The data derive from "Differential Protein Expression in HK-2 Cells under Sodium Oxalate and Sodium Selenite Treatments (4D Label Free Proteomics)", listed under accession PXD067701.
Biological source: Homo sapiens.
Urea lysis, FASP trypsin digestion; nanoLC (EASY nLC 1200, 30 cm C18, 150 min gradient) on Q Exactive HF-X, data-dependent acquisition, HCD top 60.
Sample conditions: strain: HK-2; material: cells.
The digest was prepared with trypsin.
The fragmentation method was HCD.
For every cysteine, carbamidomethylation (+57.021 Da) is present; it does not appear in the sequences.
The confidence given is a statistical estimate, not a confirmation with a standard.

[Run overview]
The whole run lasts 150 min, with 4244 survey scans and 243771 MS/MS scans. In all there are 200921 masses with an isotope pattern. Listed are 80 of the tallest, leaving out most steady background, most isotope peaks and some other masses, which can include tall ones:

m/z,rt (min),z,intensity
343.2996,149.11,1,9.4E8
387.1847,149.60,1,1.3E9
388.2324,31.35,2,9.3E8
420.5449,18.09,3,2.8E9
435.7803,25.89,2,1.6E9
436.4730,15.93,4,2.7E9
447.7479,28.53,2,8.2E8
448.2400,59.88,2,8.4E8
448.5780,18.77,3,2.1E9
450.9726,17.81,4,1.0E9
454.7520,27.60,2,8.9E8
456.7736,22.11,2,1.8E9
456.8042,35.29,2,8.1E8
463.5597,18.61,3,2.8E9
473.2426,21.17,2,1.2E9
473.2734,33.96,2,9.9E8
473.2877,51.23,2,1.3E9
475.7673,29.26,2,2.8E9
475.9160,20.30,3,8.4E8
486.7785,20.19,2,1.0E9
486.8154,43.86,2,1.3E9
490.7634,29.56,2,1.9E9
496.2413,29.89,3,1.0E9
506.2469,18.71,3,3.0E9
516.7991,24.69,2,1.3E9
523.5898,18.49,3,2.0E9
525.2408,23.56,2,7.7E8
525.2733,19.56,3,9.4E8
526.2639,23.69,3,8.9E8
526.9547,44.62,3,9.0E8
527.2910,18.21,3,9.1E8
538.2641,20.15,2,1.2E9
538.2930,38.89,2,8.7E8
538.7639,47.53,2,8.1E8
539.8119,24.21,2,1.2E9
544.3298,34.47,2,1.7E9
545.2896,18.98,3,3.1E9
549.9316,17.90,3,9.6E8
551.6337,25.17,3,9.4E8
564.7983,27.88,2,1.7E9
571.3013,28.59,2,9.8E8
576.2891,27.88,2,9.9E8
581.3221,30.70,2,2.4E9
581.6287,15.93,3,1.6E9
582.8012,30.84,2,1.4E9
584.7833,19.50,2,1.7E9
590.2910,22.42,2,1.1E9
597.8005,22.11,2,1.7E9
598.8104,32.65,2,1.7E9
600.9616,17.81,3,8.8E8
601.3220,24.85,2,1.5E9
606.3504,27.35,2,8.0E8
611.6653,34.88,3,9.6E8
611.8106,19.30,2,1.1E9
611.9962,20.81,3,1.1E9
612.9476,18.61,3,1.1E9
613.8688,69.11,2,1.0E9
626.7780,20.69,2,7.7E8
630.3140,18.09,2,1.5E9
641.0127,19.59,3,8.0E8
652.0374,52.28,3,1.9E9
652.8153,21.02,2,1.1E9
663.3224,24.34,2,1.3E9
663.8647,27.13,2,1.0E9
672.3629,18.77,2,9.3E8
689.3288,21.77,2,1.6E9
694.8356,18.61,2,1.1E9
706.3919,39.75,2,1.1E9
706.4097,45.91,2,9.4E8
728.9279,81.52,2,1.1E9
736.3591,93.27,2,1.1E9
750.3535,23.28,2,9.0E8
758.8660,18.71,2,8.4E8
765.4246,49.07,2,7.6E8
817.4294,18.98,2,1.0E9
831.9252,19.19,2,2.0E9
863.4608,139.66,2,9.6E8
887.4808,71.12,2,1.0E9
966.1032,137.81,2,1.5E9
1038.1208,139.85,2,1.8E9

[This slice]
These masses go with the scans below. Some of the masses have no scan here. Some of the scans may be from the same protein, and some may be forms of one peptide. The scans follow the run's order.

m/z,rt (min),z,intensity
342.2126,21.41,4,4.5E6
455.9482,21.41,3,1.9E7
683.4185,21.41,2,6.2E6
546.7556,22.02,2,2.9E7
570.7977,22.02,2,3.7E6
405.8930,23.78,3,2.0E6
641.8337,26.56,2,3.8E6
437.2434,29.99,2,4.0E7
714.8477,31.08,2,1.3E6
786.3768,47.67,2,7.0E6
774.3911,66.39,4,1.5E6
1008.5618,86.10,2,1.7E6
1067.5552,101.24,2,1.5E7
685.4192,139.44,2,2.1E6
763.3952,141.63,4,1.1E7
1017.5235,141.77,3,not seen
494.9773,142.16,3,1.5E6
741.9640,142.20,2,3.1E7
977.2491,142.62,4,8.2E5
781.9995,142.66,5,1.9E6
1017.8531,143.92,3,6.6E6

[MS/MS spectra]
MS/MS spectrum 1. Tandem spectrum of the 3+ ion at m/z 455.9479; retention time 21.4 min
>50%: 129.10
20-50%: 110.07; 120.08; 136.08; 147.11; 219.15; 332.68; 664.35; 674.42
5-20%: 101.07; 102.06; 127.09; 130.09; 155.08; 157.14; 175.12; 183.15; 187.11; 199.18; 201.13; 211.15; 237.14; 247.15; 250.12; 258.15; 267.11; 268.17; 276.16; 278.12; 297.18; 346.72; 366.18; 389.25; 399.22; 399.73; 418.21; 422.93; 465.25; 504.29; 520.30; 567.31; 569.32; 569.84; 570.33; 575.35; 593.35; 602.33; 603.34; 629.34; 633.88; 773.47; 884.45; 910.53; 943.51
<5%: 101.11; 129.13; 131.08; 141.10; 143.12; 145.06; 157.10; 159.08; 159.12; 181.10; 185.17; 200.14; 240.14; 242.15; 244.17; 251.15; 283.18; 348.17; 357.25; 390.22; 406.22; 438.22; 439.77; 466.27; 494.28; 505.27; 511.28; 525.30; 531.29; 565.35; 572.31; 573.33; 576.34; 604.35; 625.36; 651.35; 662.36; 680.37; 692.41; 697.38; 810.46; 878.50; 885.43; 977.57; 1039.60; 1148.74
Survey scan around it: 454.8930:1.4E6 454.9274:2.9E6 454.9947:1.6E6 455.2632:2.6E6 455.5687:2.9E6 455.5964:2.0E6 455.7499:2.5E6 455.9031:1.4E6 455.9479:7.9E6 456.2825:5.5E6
Peptide call: VKVEHVVSVLEK
Probability correct: 0.99
Protein: UDP-glucose:glycoprotein glucosyltransferase 1 (UGGT1, Q9NYU2)
Peak identities: {"Imm-K": 101.11, "Imm-E": 102.06, "Imm-H": 110.07, "y1-H2O": 129.10, "y1-NH3": 130.09, "y1": 147.11, "b2-NH3": 211.15, "y2-H2O": 258.15, "y2": 276.16, "b5++": 297.18, "b6++": 346.72, "int(VEH-H2O)": 348.17, "int(VEH)": 366.18, "y3": 389.25, "y11+++": 422.93, "b8++": 439.77, "int(VEHV)": 465.25, "int(KVEH)": 494.28, "y9++": 520.30, "y10++": 569.84, "y5": 575.35, "b5": 593.35, "y11-NH3++": 625.36, "y11++": 633.88, "y6": 674.42, "b6": 692.41, "y7": 773.47, "b8": 878.50, "y8": 910.53, "b9": 977.57, "y9": 1039.60}

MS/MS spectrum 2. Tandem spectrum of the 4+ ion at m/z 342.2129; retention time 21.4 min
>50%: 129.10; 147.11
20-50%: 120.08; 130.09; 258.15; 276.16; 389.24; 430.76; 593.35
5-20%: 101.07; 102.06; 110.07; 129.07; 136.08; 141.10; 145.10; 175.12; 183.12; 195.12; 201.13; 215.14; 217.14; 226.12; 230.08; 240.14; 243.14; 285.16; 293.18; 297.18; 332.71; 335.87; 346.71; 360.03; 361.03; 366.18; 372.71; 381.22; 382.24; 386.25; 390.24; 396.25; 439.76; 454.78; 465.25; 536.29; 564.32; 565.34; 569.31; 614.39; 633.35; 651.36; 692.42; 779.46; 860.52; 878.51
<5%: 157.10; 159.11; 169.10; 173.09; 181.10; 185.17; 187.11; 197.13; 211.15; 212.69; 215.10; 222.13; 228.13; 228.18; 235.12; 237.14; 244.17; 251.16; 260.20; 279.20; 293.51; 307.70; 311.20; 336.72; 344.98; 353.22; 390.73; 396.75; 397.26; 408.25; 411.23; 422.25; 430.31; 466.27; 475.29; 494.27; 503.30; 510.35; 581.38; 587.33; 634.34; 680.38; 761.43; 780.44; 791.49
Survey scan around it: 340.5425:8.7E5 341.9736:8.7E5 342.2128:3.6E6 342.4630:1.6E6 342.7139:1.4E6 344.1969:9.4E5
Same neutral mass as scan 1, at another charge and at about the same time. Recurring here: that scan's b5++, b6, b6++, b8, b8++, y1, y2 and y3.
Peptide call: VKVEHVVSVLEK
Probability correct: 0.99
Protein: UDP-glucose:glycoprotein glucosyltransferase 1 (UGGT1, Q9NYU2)
Peak identities: {"Imm-E": 102.06, "Imm-H": 110.07, "y1-H2O": 129.10, "y1-NH3": 130.09, "y1": 147.11, "y3++": 195.12, "b2-NH3": 211.15, "b2": 228.18, "y2-H2O": 258.15, "y2": 276.16, "b8+++": 293.51, "b5++": 297.18, "b6++": 346.71, "int(VEH)": 366.18, "y3": 389.24, "b7++": 396.25, "b8-H2O++": 430.76, "b8++": 439.76, "int(VEHV)": 465.25, "int(KVEH)": 494.27, "b5": 593.35, "b6": 692.42, "b7": 791.49, "b8-H2O": 860.52, "b8": 878.51}

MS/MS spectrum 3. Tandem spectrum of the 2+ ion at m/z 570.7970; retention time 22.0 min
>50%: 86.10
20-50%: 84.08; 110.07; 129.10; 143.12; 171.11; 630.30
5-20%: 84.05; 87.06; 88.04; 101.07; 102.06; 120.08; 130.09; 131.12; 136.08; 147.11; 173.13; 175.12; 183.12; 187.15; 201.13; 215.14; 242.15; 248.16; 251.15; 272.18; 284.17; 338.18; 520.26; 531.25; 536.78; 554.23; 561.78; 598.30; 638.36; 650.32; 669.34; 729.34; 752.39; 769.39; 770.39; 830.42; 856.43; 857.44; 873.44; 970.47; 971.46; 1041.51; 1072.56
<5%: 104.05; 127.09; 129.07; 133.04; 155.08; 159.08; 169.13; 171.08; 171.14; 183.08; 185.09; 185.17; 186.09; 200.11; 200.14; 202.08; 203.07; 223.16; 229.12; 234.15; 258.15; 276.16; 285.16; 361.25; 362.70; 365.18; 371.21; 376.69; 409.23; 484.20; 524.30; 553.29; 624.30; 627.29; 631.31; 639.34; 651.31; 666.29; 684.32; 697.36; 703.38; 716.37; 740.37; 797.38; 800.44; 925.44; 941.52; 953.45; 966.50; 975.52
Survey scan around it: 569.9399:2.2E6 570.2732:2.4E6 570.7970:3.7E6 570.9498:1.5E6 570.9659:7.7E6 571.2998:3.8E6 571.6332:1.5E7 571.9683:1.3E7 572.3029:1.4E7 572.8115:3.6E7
Peptide call: VANSMNYLTK
Probability correct: 0.99
Protein: UDP-glucose:glycoprotein glucosyltransferase 1 (UGGT1, Q9NYU2)
Peak identities: {"Imm-K-NH3": 84.08, "Imm-L/I": 86.10, "Imm-N": 87.06, "Imm-M": 104.05, "y1-H2O": 129.10, "y1-NH3": 130.09, "Imm-Y": 136.08, "a2": 143.12, "y1": 147.11, "b2": 171.11, "y2": 248.16, "b3": 285.16, "y3": 361.25, "y6-NH3++": 376.69, "y5": 638.36, "y7": 856.43, "y8-NH3": 953.45, "y8": 970.47, "y9": 1041.51}

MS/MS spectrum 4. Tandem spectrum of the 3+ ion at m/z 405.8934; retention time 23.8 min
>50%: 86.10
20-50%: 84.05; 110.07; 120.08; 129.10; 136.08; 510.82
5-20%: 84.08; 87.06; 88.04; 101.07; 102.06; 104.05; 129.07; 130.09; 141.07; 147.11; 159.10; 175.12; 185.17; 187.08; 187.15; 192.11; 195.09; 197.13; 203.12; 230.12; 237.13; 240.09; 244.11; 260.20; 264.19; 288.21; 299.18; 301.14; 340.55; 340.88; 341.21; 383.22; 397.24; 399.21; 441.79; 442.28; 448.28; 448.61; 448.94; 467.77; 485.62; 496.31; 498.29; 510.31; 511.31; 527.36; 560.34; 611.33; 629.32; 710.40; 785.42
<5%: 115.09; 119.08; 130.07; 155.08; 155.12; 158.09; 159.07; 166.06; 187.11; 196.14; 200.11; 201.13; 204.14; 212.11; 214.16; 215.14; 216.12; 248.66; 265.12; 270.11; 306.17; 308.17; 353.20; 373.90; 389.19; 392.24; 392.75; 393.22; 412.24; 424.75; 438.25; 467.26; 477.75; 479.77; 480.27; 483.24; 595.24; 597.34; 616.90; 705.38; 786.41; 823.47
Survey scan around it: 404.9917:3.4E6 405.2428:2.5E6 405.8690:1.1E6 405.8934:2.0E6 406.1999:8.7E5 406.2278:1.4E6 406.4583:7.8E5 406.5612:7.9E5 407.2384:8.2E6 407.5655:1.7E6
Peptide call: YTQLVDLHAR
Probability correct: 0.80
Protein: Phospholipid hydroperoxide glutathione peroxidase GPX4 (GPX4, P36969), if the peptide is right
Peak identities: {"Imm-Q-NH3": 84.05, "Imm-L/I": 86.10, "Imm-D": 88.04, "Imm-Q": 101.07, "Imm-H": 110.07, "Imm-Y": 136.08, "y1-NH3": 158.09, "y1": 175.12, "a2": 237.13, "y4++": 248.66, "b2": 265.12, "y5++": 306.17, "y3": 383.22, "y8-NH3++": 467.77, "y4": 496.31, "y5": 611.33, "y6": 710.40, "y7": 823.47}

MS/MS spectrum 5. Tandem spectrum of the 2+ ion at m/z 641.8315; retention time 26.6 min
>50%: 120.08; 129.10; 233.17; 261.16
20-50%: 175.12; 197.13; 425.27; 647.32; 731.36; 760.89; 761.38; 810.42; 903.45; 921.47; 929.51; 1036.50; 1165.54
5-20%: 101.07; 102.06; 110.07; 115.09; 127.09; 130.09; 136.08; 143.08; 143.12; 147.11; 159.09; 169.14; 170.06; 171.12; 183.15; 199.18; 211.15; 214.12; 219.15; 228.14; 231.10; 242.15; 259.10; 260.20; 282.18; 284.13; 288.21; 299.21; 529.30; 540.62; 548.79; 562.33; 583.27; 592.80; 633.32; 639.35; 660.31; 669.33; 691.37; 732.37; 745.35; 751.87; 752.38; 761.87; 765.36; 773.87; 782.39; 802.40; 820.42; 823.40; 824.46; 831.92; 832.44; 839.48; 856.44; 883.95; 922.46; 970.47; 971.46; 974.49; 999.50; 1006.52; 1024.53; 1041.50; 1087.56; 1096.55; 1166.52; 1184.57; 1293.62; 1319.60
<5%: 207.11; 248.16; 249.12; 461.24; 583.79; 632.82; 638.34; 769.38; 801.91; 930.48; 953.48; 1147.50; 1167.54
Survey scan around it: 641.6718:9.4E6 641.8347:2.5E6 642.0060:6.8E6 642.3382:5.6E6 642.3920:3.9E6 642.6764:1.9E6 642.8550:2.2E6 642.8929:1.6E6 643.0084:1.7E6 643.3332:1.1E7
Against scan 3, the neutral mass is about 142.07 Da heavier. The peaks in common include that scan's y1, y2, y7, y8 and y9.
Peptide call: AAVANSMNYLTK
Probability correct: 0.85
Protein: UDP-glucose:glycoprotein glucosyltransferase 1 (UGGT1, Q9NYU2)
Peak identities: {"a2": 115.09, "y1-H2O": 129.10, "y1-NH3": 130.09, "Imm-Y": 136.08, "b2": 143.08, "y1": 147.11, "b3": 242.15, "y2": 248.16, "prec-H2O++": 632.82, "prec-NH3++": 633.32, "y5": 638.34, "y6-NH3": 752.38, "y6": 769.38, "y7": 856.44, "y8": 970.47, "y9": 1041.50}

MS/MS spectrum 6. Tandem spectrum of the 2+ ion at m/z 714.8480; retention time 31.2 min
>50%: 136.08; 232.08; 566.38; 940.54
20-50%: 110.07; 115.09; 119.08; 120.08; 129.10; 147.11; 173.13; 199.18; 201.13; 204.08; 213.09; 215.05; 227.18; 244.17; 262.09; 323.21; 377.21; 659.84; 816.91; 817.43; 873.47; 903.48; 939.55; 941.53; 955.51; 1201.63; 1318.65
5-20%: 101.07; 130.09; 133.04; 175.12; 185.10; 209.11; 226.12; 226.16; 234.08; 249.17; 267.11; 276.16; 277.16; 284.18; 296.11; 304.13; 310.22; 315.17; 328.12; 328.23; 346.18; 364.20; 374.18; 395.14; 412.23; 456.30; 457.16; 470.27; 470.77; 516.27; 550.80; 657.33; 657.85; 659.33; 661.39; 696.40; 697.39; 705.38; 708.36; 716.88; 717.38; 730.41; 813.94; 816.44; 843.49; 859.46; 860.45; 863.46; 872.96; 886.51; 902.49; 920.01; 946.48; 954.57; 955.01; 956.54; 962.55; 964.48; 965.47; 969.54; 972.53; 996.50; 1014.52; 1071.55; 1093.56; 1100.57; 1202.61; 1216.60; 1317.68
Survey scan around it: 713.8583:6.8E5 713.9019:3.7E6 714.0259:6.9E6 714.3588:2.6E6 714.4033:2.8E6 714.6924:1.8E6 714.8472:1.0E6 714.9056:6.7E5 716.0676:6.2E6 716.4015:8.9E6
Peptide call: DPDELETITMHK
Probability correct: 0.75
Protein: UDP-glucose:glycoprotein glucosyltransferase 1 (UGGT1, Q9NYU2), if the peptide is right
Peak identities: {"Imm-H": 110.07, "y1-H2O": 129.10, "y1-NH3": 130.09, "y1": 147.11, "a2": 185.10, "b2": 213.09, "y2": 284.18, "b4": 457.16, "y4": 516.27, "y11++": 657.33, "y6": 730.41, "y8-NH3": 955.51, "y8": 972.53, "y10": 1216.60}

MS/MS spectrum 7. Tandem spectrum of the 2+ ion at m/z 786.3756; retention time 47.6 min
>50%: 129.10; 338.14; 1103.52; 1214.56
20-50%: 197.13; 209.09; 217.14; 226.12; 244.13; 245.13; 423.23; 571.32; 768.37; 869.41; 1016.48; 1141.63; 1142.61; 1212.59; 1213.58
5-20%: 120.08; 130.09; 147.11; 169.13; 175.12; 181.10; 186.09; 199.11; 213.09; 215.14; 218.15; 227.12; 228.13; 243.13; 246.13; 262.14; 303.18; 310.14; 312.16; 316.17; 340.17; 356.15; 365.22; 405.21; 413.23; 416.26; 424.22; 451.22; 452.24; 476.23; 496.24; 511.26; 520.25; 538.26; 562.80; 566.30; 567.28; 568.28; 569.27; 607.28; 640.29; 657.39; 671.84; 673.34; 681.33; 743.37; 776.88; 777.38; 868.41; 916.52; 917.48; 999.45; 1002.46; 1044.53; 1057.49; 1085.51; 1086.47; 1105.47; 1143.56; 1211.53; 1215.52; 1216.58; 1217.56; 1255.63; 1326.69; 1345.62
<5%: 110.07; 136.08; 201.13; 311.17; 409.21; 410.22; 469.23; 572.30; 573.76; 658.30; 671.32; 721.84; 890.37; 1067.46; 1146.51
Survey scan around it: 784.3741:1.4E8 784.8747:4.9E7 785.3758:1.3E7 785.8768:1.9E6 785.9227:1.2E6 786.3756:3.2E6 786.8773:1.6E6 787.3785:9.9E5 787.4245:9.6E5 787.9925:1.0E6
Peptide call: EPEISFTSDNSFAK
Probability correct: 0.99
Protein: UDP-glucose:glycoprotein glucosyltransferase 1 (UGGT1, Q9NYU2)
Peak identities: {"Imm-F": 120.08, "y1-H2O": 129.10, "y1-NH3": 130.09, "y1": 147.11, "a2": 199.11, "y2-NH3": 201.13, "b2-H2O": 209.09, "y2": 218.15, "b3-H2O": 338.14, "b3": 356.15, "y3": 365.22, "b4-H2O": 451.22, "y4": 452.24, "b4": 469.23, "b5-H2O": 538.26, "y5": 566.30, "y6": 681.33, "y13++": 721.84, "y7": 768.37, "y8": 869.41, "y9-NH3": 999.45, "y9": 1016.48, "y10-H2O": 1085.51, "y10-NH3": 1086.47, "y10": 1103.52, "y11": 1216.58, "y12": 1345.62}

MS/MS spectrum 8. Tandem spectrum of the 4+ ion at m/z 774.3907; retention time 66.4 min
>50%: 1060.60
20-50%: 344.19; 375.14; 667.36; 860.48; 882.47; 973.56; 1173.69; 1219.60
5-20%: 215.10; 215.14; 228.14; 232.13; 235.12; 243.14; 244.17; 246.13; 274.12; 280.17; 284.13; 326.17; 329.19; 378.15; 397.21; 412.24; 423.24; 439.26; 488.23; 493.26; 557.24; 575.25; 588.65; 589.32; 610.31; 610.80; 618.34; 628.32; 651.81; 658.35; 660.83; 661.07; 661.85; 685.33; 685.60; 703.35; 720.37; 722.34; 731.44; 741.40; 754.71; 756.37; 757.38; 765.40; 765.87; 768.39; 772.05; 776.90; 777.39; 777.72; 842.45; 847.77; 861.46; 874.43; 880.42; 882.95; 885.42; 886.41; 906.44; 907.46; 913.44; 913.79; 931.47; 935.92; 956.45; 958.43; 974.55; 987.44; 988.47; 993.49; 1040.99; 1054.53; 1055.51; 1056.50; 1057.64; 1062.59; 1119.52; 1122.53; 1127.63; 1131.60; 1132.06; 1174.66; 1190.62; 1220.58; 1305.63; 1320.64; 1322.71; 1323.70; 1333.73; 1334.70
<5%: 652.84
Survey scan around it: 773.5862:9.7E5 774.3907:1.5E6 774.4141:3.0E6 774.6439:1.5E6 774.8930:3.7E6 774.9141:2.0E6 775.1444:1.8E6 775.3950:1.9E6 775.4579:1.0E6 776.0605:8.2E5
Peptide call: no peptide assigned

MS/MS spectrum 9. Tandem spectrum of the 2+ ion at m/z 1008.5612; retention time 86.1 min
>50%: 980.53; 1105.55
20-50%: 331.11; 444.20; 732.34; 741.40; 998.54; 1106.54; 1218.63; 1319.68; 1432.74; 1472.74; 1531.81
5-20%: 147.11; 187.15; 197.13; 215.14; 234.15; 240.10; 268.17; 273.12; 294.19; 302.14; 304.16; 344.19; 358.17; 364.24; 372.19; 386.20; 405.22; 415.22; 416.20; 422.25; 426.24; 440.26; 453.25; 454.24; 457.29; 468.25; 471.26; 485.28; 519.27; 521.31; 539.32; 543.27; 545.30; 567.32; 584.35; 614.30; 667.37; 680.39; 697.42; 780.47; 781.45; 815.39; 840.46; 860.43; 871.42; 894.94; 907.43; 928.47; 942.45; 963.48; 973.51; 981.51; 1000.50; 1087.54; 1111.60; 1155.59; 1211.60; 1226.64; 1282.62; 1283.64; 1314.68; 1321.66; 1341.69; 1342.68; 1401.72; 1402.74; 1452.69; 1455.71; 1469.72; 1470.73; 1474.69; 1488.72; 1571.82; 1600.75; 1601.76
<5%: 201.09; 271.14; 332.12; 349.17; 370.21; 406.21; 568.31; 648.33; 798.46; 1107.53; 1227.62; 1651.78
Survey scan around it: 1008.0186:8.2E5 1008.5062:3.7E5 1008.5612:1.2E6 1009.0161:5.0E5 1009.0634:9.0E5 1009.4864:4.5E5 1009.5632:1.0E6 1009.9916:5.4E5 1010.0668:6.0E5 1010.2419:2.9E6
Peptide call: ITGNVVITLPTSTAELDGSK
Probability correct: 0.99
Protein: Dyslexia-associated protein KIAA0319-like protein (KIAA0319L, Q8IZA0)
Peak identities: {"y1": 147.11, "a2": 187.15, "b2-H2O": 197.13, "b2": 215.14, "y2": 234.15, "int(GNV)": 271.14, "int(TGN)": 273.12, "int(TAE)": 302.14, "int(GNVV)": 370.21, "int(TGNV)": 372.19, "b4": 386.20, "int(TAEL)": 415.22, "b5-NH3": 468.25, "b5": 485.28, "y5": 519.27, "b6-NH3": 567.32, "b6": 584.35, "y6": 648.33, "b7-NH3": 680.39, "b7": 697.42, "b8-H2O": 780.47, "b8-NH3": 781.45, "b8": 798.46, "y9": 907.43, "y11-H2O": 1087.54, "y11": 1105.55, "y12": 1218.63, "y13": 1319.68, "y14": 1432.74, "y15": 1531.81}

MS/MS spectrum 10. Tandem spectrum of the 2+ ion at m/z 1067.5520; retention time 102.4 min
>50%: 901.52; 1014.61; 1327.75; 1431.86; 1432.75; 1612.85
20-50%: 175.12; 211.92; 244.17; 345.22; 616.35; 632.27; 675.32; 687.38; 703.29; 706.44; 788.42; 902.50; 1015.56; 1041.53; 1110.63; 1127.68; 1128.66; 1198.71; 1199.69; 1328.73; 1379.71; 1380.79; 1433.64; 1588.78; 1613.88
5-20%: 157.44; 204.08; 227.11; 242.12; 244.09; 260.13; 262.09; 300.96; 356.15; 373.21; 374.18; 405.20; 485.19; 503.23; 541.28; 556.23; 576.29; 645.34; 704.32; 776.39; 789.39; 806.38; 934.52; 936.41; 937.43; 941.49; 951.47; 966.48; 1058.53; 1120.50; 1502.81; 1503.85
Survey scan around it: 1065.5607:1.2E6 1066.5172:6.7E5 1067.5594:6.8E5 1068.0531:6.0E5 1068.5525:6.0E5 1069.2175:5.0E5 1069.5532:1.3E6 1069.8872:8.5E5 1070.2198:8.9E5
Peptide call: TCESDTLEALLLTASERPK
Probability correct: 0.99
Protein: UDP-glucose:glycoprotein glucosyltransferase 1 (UGGT1, Q9NYU2)
Peak identities: {"b2": 262.09, "int(LTAS)": 373.21, "y5": 616.35, "y6": 687.38, "y7": 788.42, "y8": 901.52, "y9": 1014.61, "prec-H2O++": 1058.53, "b10": 1120.50, "y10": 1127.68, "y11": 1198.71, "y12": 1327.75}

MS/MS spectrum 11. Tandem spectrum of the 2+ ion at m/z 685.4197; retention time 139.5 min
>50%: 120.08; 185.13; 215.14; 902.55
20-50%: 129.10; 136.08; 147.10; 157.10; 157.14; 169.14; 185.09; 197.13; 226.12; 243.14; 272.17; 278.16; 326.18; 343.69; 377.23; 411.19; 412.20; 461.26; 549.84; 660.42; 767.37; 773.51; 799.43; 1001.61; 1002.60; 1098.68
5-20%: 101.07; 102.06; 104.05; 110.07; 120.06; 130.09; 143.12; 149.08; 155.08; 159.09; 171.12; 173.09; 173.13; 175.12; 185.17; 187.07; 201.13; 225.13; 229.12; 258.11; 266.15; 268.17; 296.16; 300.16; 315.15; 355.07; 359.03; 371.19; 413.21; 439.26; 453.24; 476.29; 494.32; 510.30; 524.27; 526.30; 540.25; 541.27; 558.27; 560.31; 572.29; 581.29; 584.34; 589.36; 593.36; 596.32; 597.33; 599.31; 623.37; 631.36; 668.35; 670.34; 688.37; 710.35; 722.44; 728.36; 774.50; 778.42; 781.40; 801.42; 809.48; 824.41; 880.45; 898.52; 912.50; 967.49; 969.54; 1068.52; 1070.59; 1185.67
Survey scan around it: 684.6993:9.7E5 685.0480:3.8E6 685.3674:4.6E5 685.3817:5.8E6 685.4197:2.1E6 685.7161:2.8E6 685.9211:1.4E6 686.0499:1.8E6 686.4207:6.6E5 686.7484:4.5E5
Peptide call: LASPVELALVVMK
Probability correct: 0.99
Protein: UDP-glucose:glycoprotein glucosyltransferase 1 (UGGT1, Q9NYU2)
Peak identities: {"Imm-E": 102.06, "Imm-M": 104.05, "y1-H2O": 129.10, "y1-NH3": 130.09, "a2": 157.14, "b2": 185.13, "b3": 272.17, "y2": 278.16, "int(PVE)": 326.18, "y3": 377.23, "int(PVEL)": 439.26, "y4": 476.29, "int(PVELA)": 510.30, "y10++": 549.84, "y11-H2O++": 584.34, "y11++": 593.36, "b6": 597.33, "y6": 660.42, "y7": 773.51, "y8": 902.55, "y9": 1001.61, "y10": 1098.68}

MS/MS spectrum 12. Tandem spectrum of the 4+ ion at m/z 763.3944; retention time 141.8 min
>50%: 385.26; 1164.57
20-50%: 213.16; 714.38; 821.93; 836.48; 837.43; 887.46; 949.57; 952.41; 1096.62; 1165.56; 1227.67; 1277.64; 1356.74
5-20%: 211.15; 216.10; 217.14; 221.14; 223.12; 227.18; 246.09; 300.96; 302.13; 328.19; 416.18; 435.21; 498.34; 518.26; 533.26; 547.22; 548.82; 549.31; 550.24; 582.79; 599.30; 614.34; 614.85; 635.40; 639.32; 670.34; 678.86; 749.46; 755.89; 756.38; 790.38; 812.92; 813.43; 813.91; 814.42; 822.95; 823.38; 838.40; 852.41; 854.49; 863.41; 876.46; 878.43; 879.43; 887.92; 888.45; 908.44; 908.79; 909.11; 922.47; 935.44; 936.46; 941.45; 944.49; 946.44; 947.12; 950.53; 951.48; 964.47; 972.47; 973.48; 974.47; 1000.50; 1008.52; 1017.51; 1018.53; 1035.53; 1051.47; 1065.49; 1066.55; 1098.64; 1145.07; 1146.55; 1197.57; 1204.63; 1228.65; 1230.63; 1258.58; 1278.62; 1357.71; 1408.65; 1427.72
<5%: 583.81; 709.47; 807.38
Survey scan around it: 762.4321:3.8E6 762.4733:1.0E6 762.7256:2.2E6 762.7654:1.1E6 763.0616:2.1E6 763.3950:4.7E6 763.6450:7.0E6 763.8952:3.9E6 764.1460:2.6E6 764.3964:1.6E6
Peptide call: IVDPAHETTAELMNTAEMFLSNHIPLR
Probability correct: 0.99
Protein: UDP-glucose:glycoprotein glucosyltransferase 1 (UGGT1, Q9NYU2)
Peak identities: {"int(IP)": 211.15, "b2": 213.16, "int(NT)": 216.10, "int(MN)": 246.09, "int(TAE)": 302.13, "b3": 328.19, "y3": 385.26, "y4": 498.34, "b10++": 518.26, "y9++": 548.82, "b11++": 582.79, "y10++": 614.34, "y5": 635.40, "b12++": 639.32, "y11-NH3++": 670.34, "y11++": 678.86, "y12++": 714.38, "y13-H2O++": 755.89, "y13-NH3++": 756.38, "y14-H2O++": 812.92, "y14++": 821.93, "y7": 836.48, "y22+++": 852.41, "b8": 863.41, "y15-H2O++": 878.43, "y24+++": 908.44, "y8": 949.57, "b9": 964.47, "y17++": 1008.52, "b10-H2O": 1017.51, "b10": 1035.53, "b19++": 1051.47, "y9": 1096.62, "y20++": 1145.07, "b11-H2O": 1146.55, "b11": 1164.57, "y10": 1227.67, "b12": 1277.64, "y11": 1356.74, "b13": 1408.65, "y12": 1427.72}

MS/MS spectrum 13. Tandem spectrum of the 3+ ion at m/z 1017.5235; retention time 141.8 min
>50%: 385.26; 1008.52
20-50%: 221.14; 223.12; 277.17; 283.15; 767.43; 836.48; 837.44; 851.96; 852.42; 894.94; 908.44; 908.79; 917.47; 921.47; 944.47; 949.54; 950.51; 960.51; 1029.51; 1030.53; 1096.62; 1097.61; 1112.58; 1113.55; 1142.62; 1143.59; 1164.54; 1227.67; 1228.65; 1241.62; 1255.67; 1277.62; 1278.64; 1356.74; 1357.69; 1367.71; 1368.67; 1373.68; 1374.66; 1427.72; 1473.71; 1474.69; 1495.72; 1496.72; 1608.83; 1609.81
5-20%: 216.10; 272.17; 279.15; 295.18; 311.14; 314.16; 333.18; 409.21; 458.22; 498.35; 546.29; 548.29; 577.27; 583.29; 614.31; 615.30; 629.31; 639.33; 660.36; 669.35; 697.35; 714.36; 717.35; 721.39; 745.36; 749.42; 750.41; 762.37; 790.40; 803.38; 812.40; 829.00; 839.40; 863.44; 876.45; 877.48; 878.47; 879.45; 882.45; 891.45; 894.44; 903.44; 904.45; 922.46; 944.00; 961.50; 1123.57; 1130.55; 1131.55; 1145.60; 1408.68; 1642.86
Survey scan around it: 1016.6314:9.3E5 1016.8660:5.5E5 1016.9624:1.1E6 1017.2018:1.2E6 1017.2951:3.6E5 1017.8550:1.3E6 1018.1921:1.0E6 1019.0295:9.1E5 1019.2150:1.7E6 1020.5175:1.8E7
Same neutral mass as scan 12, at another charge and at about the same time. The peaks in common include that scan's y3, y4, y7, y9, y10, y11, y12 and y17++.
Peptide call: IVDPAHETTAELMNTAEMFLSNHIPLR
Probability correct: 0.99
Protein: UDP-glucose:glycoprotein glucosyltransferase 1 (UGGT1, Q9NYU2)
Peak identities: {"y3": 385.26, "y4": 498.35, "b12++": 639.33, "b7": 762.37, "b15-H2O++": 803.38, "b15++": 812.40, "y7": 836.48, "b16-NH3++": 839.40, "b8": 863.44, "b17-H2O++": 903.44, "y16++": 944.00, "y8": 949.54, "y17++": 1008.52, "y9": 1096.62, "b11": 1164.54, "y10": 1227.67, "b12": 1277.62, "y11": 1356.74, "b25-NH3++": 1373.68, "b13": 1408.68, "y12": 1427.72, "y14": 1642.86}

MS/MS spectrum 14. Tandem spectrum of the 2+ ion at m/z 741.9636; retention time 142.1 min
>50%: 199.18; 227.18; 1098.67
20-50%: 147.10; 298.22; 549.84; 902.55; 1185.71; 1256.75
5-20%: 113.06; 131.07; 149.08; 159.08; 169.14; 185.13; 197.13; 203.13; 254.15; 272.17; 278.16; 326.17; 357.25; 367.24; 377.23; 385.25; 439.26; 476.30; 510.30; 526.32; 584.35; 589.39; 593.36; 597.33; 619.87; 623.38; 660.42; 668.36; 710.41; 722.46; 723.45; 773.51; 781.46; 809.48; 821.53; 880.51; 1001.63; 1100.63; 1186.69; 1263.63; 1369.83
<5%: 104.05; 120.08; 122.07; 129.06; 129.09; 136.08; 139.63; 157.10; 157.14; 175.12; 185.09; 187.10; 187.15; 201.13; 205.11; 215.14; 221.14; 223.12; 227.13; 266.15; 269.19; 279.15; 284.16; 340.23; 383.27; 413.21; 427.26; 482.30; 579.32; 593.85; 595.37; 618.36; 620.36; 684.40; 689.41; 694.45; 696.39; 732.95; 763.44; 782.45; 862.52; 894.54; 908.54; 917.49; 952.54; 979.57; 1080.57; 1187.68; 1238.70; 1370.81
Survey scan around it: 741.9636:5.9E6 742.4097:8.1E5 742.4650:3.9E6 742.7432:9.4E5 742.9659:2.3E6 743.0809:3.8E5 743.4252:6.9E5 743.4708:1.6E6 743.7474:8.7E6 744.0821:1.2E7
Compared with scan 11, the neutral mass is about 113.09 Da heavier. Recurring here: that scan's y4, y6, y7, y8, y9, y10, y10++ and y11++. Moved by the same mass: scan 11's b2 to 298.22 (b3 here), b3 to 385.25 (b4 here), b6 to 710.41 (b7 here).
Peptide call: ILASPVELALVVMK
Probability correct: 0.99
Protein: UDP-glucose:glycoprotein glucosyltransferase 1 (UGGT1, Q9NYU2)
Peak identities: {"Imm-M": 104.05, "int(SP-CO)": 157.10, "int(PV-CO)": 169.14, "int(SP)": 185.09, "int(PV)": 197.13, "a2": 199.18, "b2": 227.18, "int(LAS-H2O)": 254.15, "int(LAS)": 272.17, "y2": 278.16, "b3": 298.22, "int(PVE)": 326.17, "a4": 357.25, "b4-H2O": 367.24, "y3": 377.23, "int(ALVV)": 383.27, "b4": 385.25, "y4": 476.30, "b5": 482.30, "int(PVELA)": 510.30, "y10++": 549.84, "y11-H2O++": 584.35, "y5": 589.39, "y11++": 593.36, "y12-H2O++": 619.87, "y12-NH3++": 620.36, "int(PVELAL)": 623.38, "y6": 660.42, "b7": 710.41, "prec-H2O++": 732.95, "y7": 773.51, "b9": 894.54, "y8": 902.55, "y9": 1001.63, "y10": 1098.67, "y11": 1185.71, "y12": 1256.75, "y13": 1369.83}

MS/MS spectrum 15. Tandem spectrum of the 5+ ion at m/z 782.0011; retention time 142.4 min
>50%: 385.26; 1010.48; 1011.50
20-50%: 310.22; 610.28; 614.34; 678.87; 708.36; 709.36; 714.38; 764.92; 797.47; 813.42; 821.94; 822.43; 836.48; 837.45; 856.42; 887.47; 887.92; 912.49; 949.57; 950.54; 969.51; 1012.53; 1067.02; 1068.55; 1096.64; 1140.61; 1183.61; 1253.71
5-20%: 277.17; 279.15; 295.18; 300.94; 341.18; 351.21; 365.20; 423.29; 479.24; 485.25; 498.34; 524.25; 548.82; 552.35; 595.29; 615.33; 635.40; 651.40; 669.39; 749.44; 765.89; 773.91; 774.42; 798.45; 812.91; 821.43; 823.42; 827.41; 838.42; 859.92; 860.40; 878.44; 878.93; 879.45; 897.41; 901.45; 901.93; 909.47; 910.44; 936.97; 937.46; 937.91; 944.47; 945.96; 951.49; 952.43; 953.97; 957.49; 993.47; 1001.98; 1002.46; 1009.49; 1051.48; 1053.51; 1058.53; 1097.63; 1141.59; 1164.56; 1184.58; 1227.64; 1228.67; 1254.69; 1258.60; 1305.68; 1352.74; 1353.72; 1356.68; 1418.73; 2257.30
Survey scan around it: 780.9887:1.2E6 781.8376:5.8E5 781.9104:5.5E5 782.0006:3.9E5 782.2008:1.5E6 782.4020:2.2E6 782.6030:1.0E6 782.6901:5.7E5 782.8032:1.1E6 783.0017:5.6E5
Relative to scan 13, this peptide measures about 855.42 Da heavier. Recurring here: scan 13's y3, y4, y7 and y9. Shifted by that mass, divided by the ion's charge: scan 13's b12++ to 1067.02 (b19++ here).
Peptide call: NLHNMVFIVDPAHETTAELMNTAEMFLSNHIPLR
Probability correct: 0.99
Protein: UDP-glucose:glycoprotein glucosyltransferase 1 (UGGT1, Q9NYU2)
Peak identities: {"b3": 365.20, "y3": 385.26, "b4": 479.24, "b8++": 485.25, "y4": 498.34, "y9++": 548.82, "b5": 610.28, "y10++": 614.34, "y5": 635.40, "y11++": 678.87, "b6": 709.36, "y12++": 714.38, "y6": 749.44, "y13++": 764.92, "y14-H2O++": 812.91, "y14-NH3++": 813.42, "y14++": 821.94, "y7": 836.48, "b7-H2O": 838.42, "b7": 856.42, "b15++": 859.92, "y15-H2O++": 878.44, "y15-NH3++": 878.93, "y15++": 887.47, "b16-H2O++": 901.45, "b16-NH3++": 901.93, "b16++": 910.44, "b17-H2O++": 936.97, "b17-NH3++": 937.46, "b17++": 945.96, "y8": 949.57, "b8-H2O": 951.49, "b8": 969.51, "b18-NH3++": 1001.98, "b18++": 1010.48, "b19-NH3++": 1058.53, "b19++": 1067.02, "b9": 1068.55, "y9": 1096.64, "b10": 1183.61, "y11": 1356.68}

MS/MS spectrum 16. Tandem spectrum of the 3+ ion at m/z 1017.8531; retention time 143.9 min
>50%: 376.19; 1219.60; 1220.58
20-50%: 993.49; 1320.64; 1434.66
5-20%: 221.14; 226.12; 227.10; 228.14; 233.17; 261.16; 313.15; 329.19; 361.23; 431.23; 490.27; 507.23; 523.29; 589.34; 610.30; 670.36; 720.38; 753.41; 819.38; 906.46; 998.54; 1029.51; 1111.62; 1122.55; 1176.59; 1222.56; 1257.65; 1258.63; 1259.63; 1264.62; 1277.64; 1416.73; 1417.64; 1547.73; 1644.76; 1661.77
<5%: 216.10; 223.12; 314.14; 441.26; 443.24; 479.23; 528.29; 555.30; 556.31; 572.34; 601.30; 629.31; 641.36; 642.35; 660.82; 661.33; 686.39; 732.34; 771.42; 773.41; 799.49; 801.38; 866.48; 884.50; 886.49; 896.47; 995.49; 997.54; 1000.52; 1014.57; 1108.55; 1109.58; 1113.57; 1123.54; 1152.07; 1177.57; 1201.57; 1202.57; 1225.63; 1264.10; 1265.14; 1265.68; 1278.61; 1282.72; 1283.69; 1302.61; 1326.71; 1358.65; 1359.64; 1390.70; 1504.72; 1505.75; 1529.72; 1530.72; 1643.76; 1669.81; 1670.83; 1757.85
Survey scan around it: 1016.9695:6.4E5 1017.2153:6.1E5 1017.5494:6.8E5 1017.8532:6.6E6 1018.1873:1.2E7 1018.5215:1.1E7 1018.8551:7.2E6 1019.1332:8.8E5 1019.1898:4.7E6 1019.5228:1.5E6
Peptide call: FLDMPQSPLFTLNLNTPESWMVESVR
Probability correct: 0.99
Protein: UDP-glucose:glycoprotein glucosyltransferase 1 (UGGT1, Q9NYU2)
Peak identities: {"int(QS)": 216.10, "int(PQ)": 226.12, "int(PE)": 227.10, "int(LN)": 228.14, "a2": 233.17, "b2": 261.16, "int(PQS)": 313.15, "int(PES)": 314.14, "int(TLN)": 329.19, "y3": 361.23, "b3": 376.19, "y4": 490.27, "b4": 507.23, "int(PQSPL)": 523.29, "y5": 589.34, "y10-H2O++": 601.30, "y10++": 610.30, "y11++": 660.82, "int(PQSPLF)": 670.36, "int(PLFTLN)": 686.39, "y6": 720.38, "b6": 732.34, "b7-H2O": 801.38, "b7": 819.38, "y7": 906.46, "y8": 993.49, "b9": 1029.51, "y19-NH3++": 1108.55, "y9": 1122.55, "y20-NH3++": 1152.07, "b10": 1176.59, "y10-H2O": 1201.57, "y10-NH3": 1202.57, "y10": 1219.60, "b11-H2O": 1259.63, "y22-NH3++": 1264.62, "b11": 1277.64, "y11-H2O": 1302.61, "y11": 1320.64, "b12": 1390.70, "y12-NH3": 1417.64, "y12": 1434.66, "y13-H2O": 1529.72, "y13-NH3": 1530.72, "y13": 1547.73, "y14-NH3": 1644.76, "y15-NH3": 1757.85}

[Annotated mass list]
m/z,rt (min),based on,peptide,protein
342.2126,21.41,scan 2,VKVEHVVSVLEK,UGGT1
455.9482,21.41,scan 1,VKVEHVVSVLEK,UGGT1
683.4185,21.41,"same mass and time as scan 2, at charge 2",VKVEHVVSVLEK,UGGT1
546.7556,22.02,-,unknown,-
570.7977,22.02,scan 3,VANSMNYLTK,UGGT1
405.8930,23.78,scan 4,YTQLVDLHAR (uncertain),"GPX4, if the peptide is right"
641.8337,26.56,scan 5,AAVANSMNYLTK,UGGT1
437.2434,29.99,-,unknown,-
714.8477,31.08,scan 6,DPDELETITMHK (uncertain),"UGGT1, if the peptide is right"
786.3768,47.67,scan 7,EPEISFTSDNSFAK,UGGT1
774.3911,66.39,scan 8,unknown,-
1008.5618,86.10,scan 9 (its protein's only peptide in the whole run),ITGNVVITLPTSTAELDGSK,KIAA0319L (rests on one peptide)
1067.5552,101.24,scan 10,TCESDTLEALLLTASERPK,UGGT1
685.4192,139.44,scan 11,LASPVELALVVMK,UGGT1
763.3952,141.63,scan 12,IVDPAHETTAELMNTAEMFLSNHIPLR,UGGT1
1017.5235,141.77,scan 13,IVDPAHETTAELMNTAEMFLSNHIPLR,UGGT1
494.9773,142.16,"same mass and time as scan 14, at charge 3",ILASPVELALVVMK,UGGT1
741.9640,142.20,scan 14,ILASPVELALVVMK,UGGT1
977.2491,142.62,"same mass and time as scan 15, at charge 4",NLHNMVFIVDPAHETTAELMNTAEMFLSNHIPLR,UGGT1
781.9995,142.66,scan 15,NLHNMVFIVDPAHETTAELMNTAEMFLSNHIPLR,UGGT1
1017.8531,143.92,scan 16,FLDMPQSPLFTLNLNTPESWMVESVR,UGGT1

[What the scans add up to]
- Scans 1, 2, 3, 5, 7, 10, 11, 12, 13, 14, 15 and 16: 10 peptides of UDP-glucose:glycoprotein glucosyltransferase 1 (UGGT1, Q9NYU2). These scans cover residues 158-176, 334-347, 495-528, 584-595, 733-744, 1042-1055 and 1061-1086 of its 1555 residues. Scan 6 may belong here too.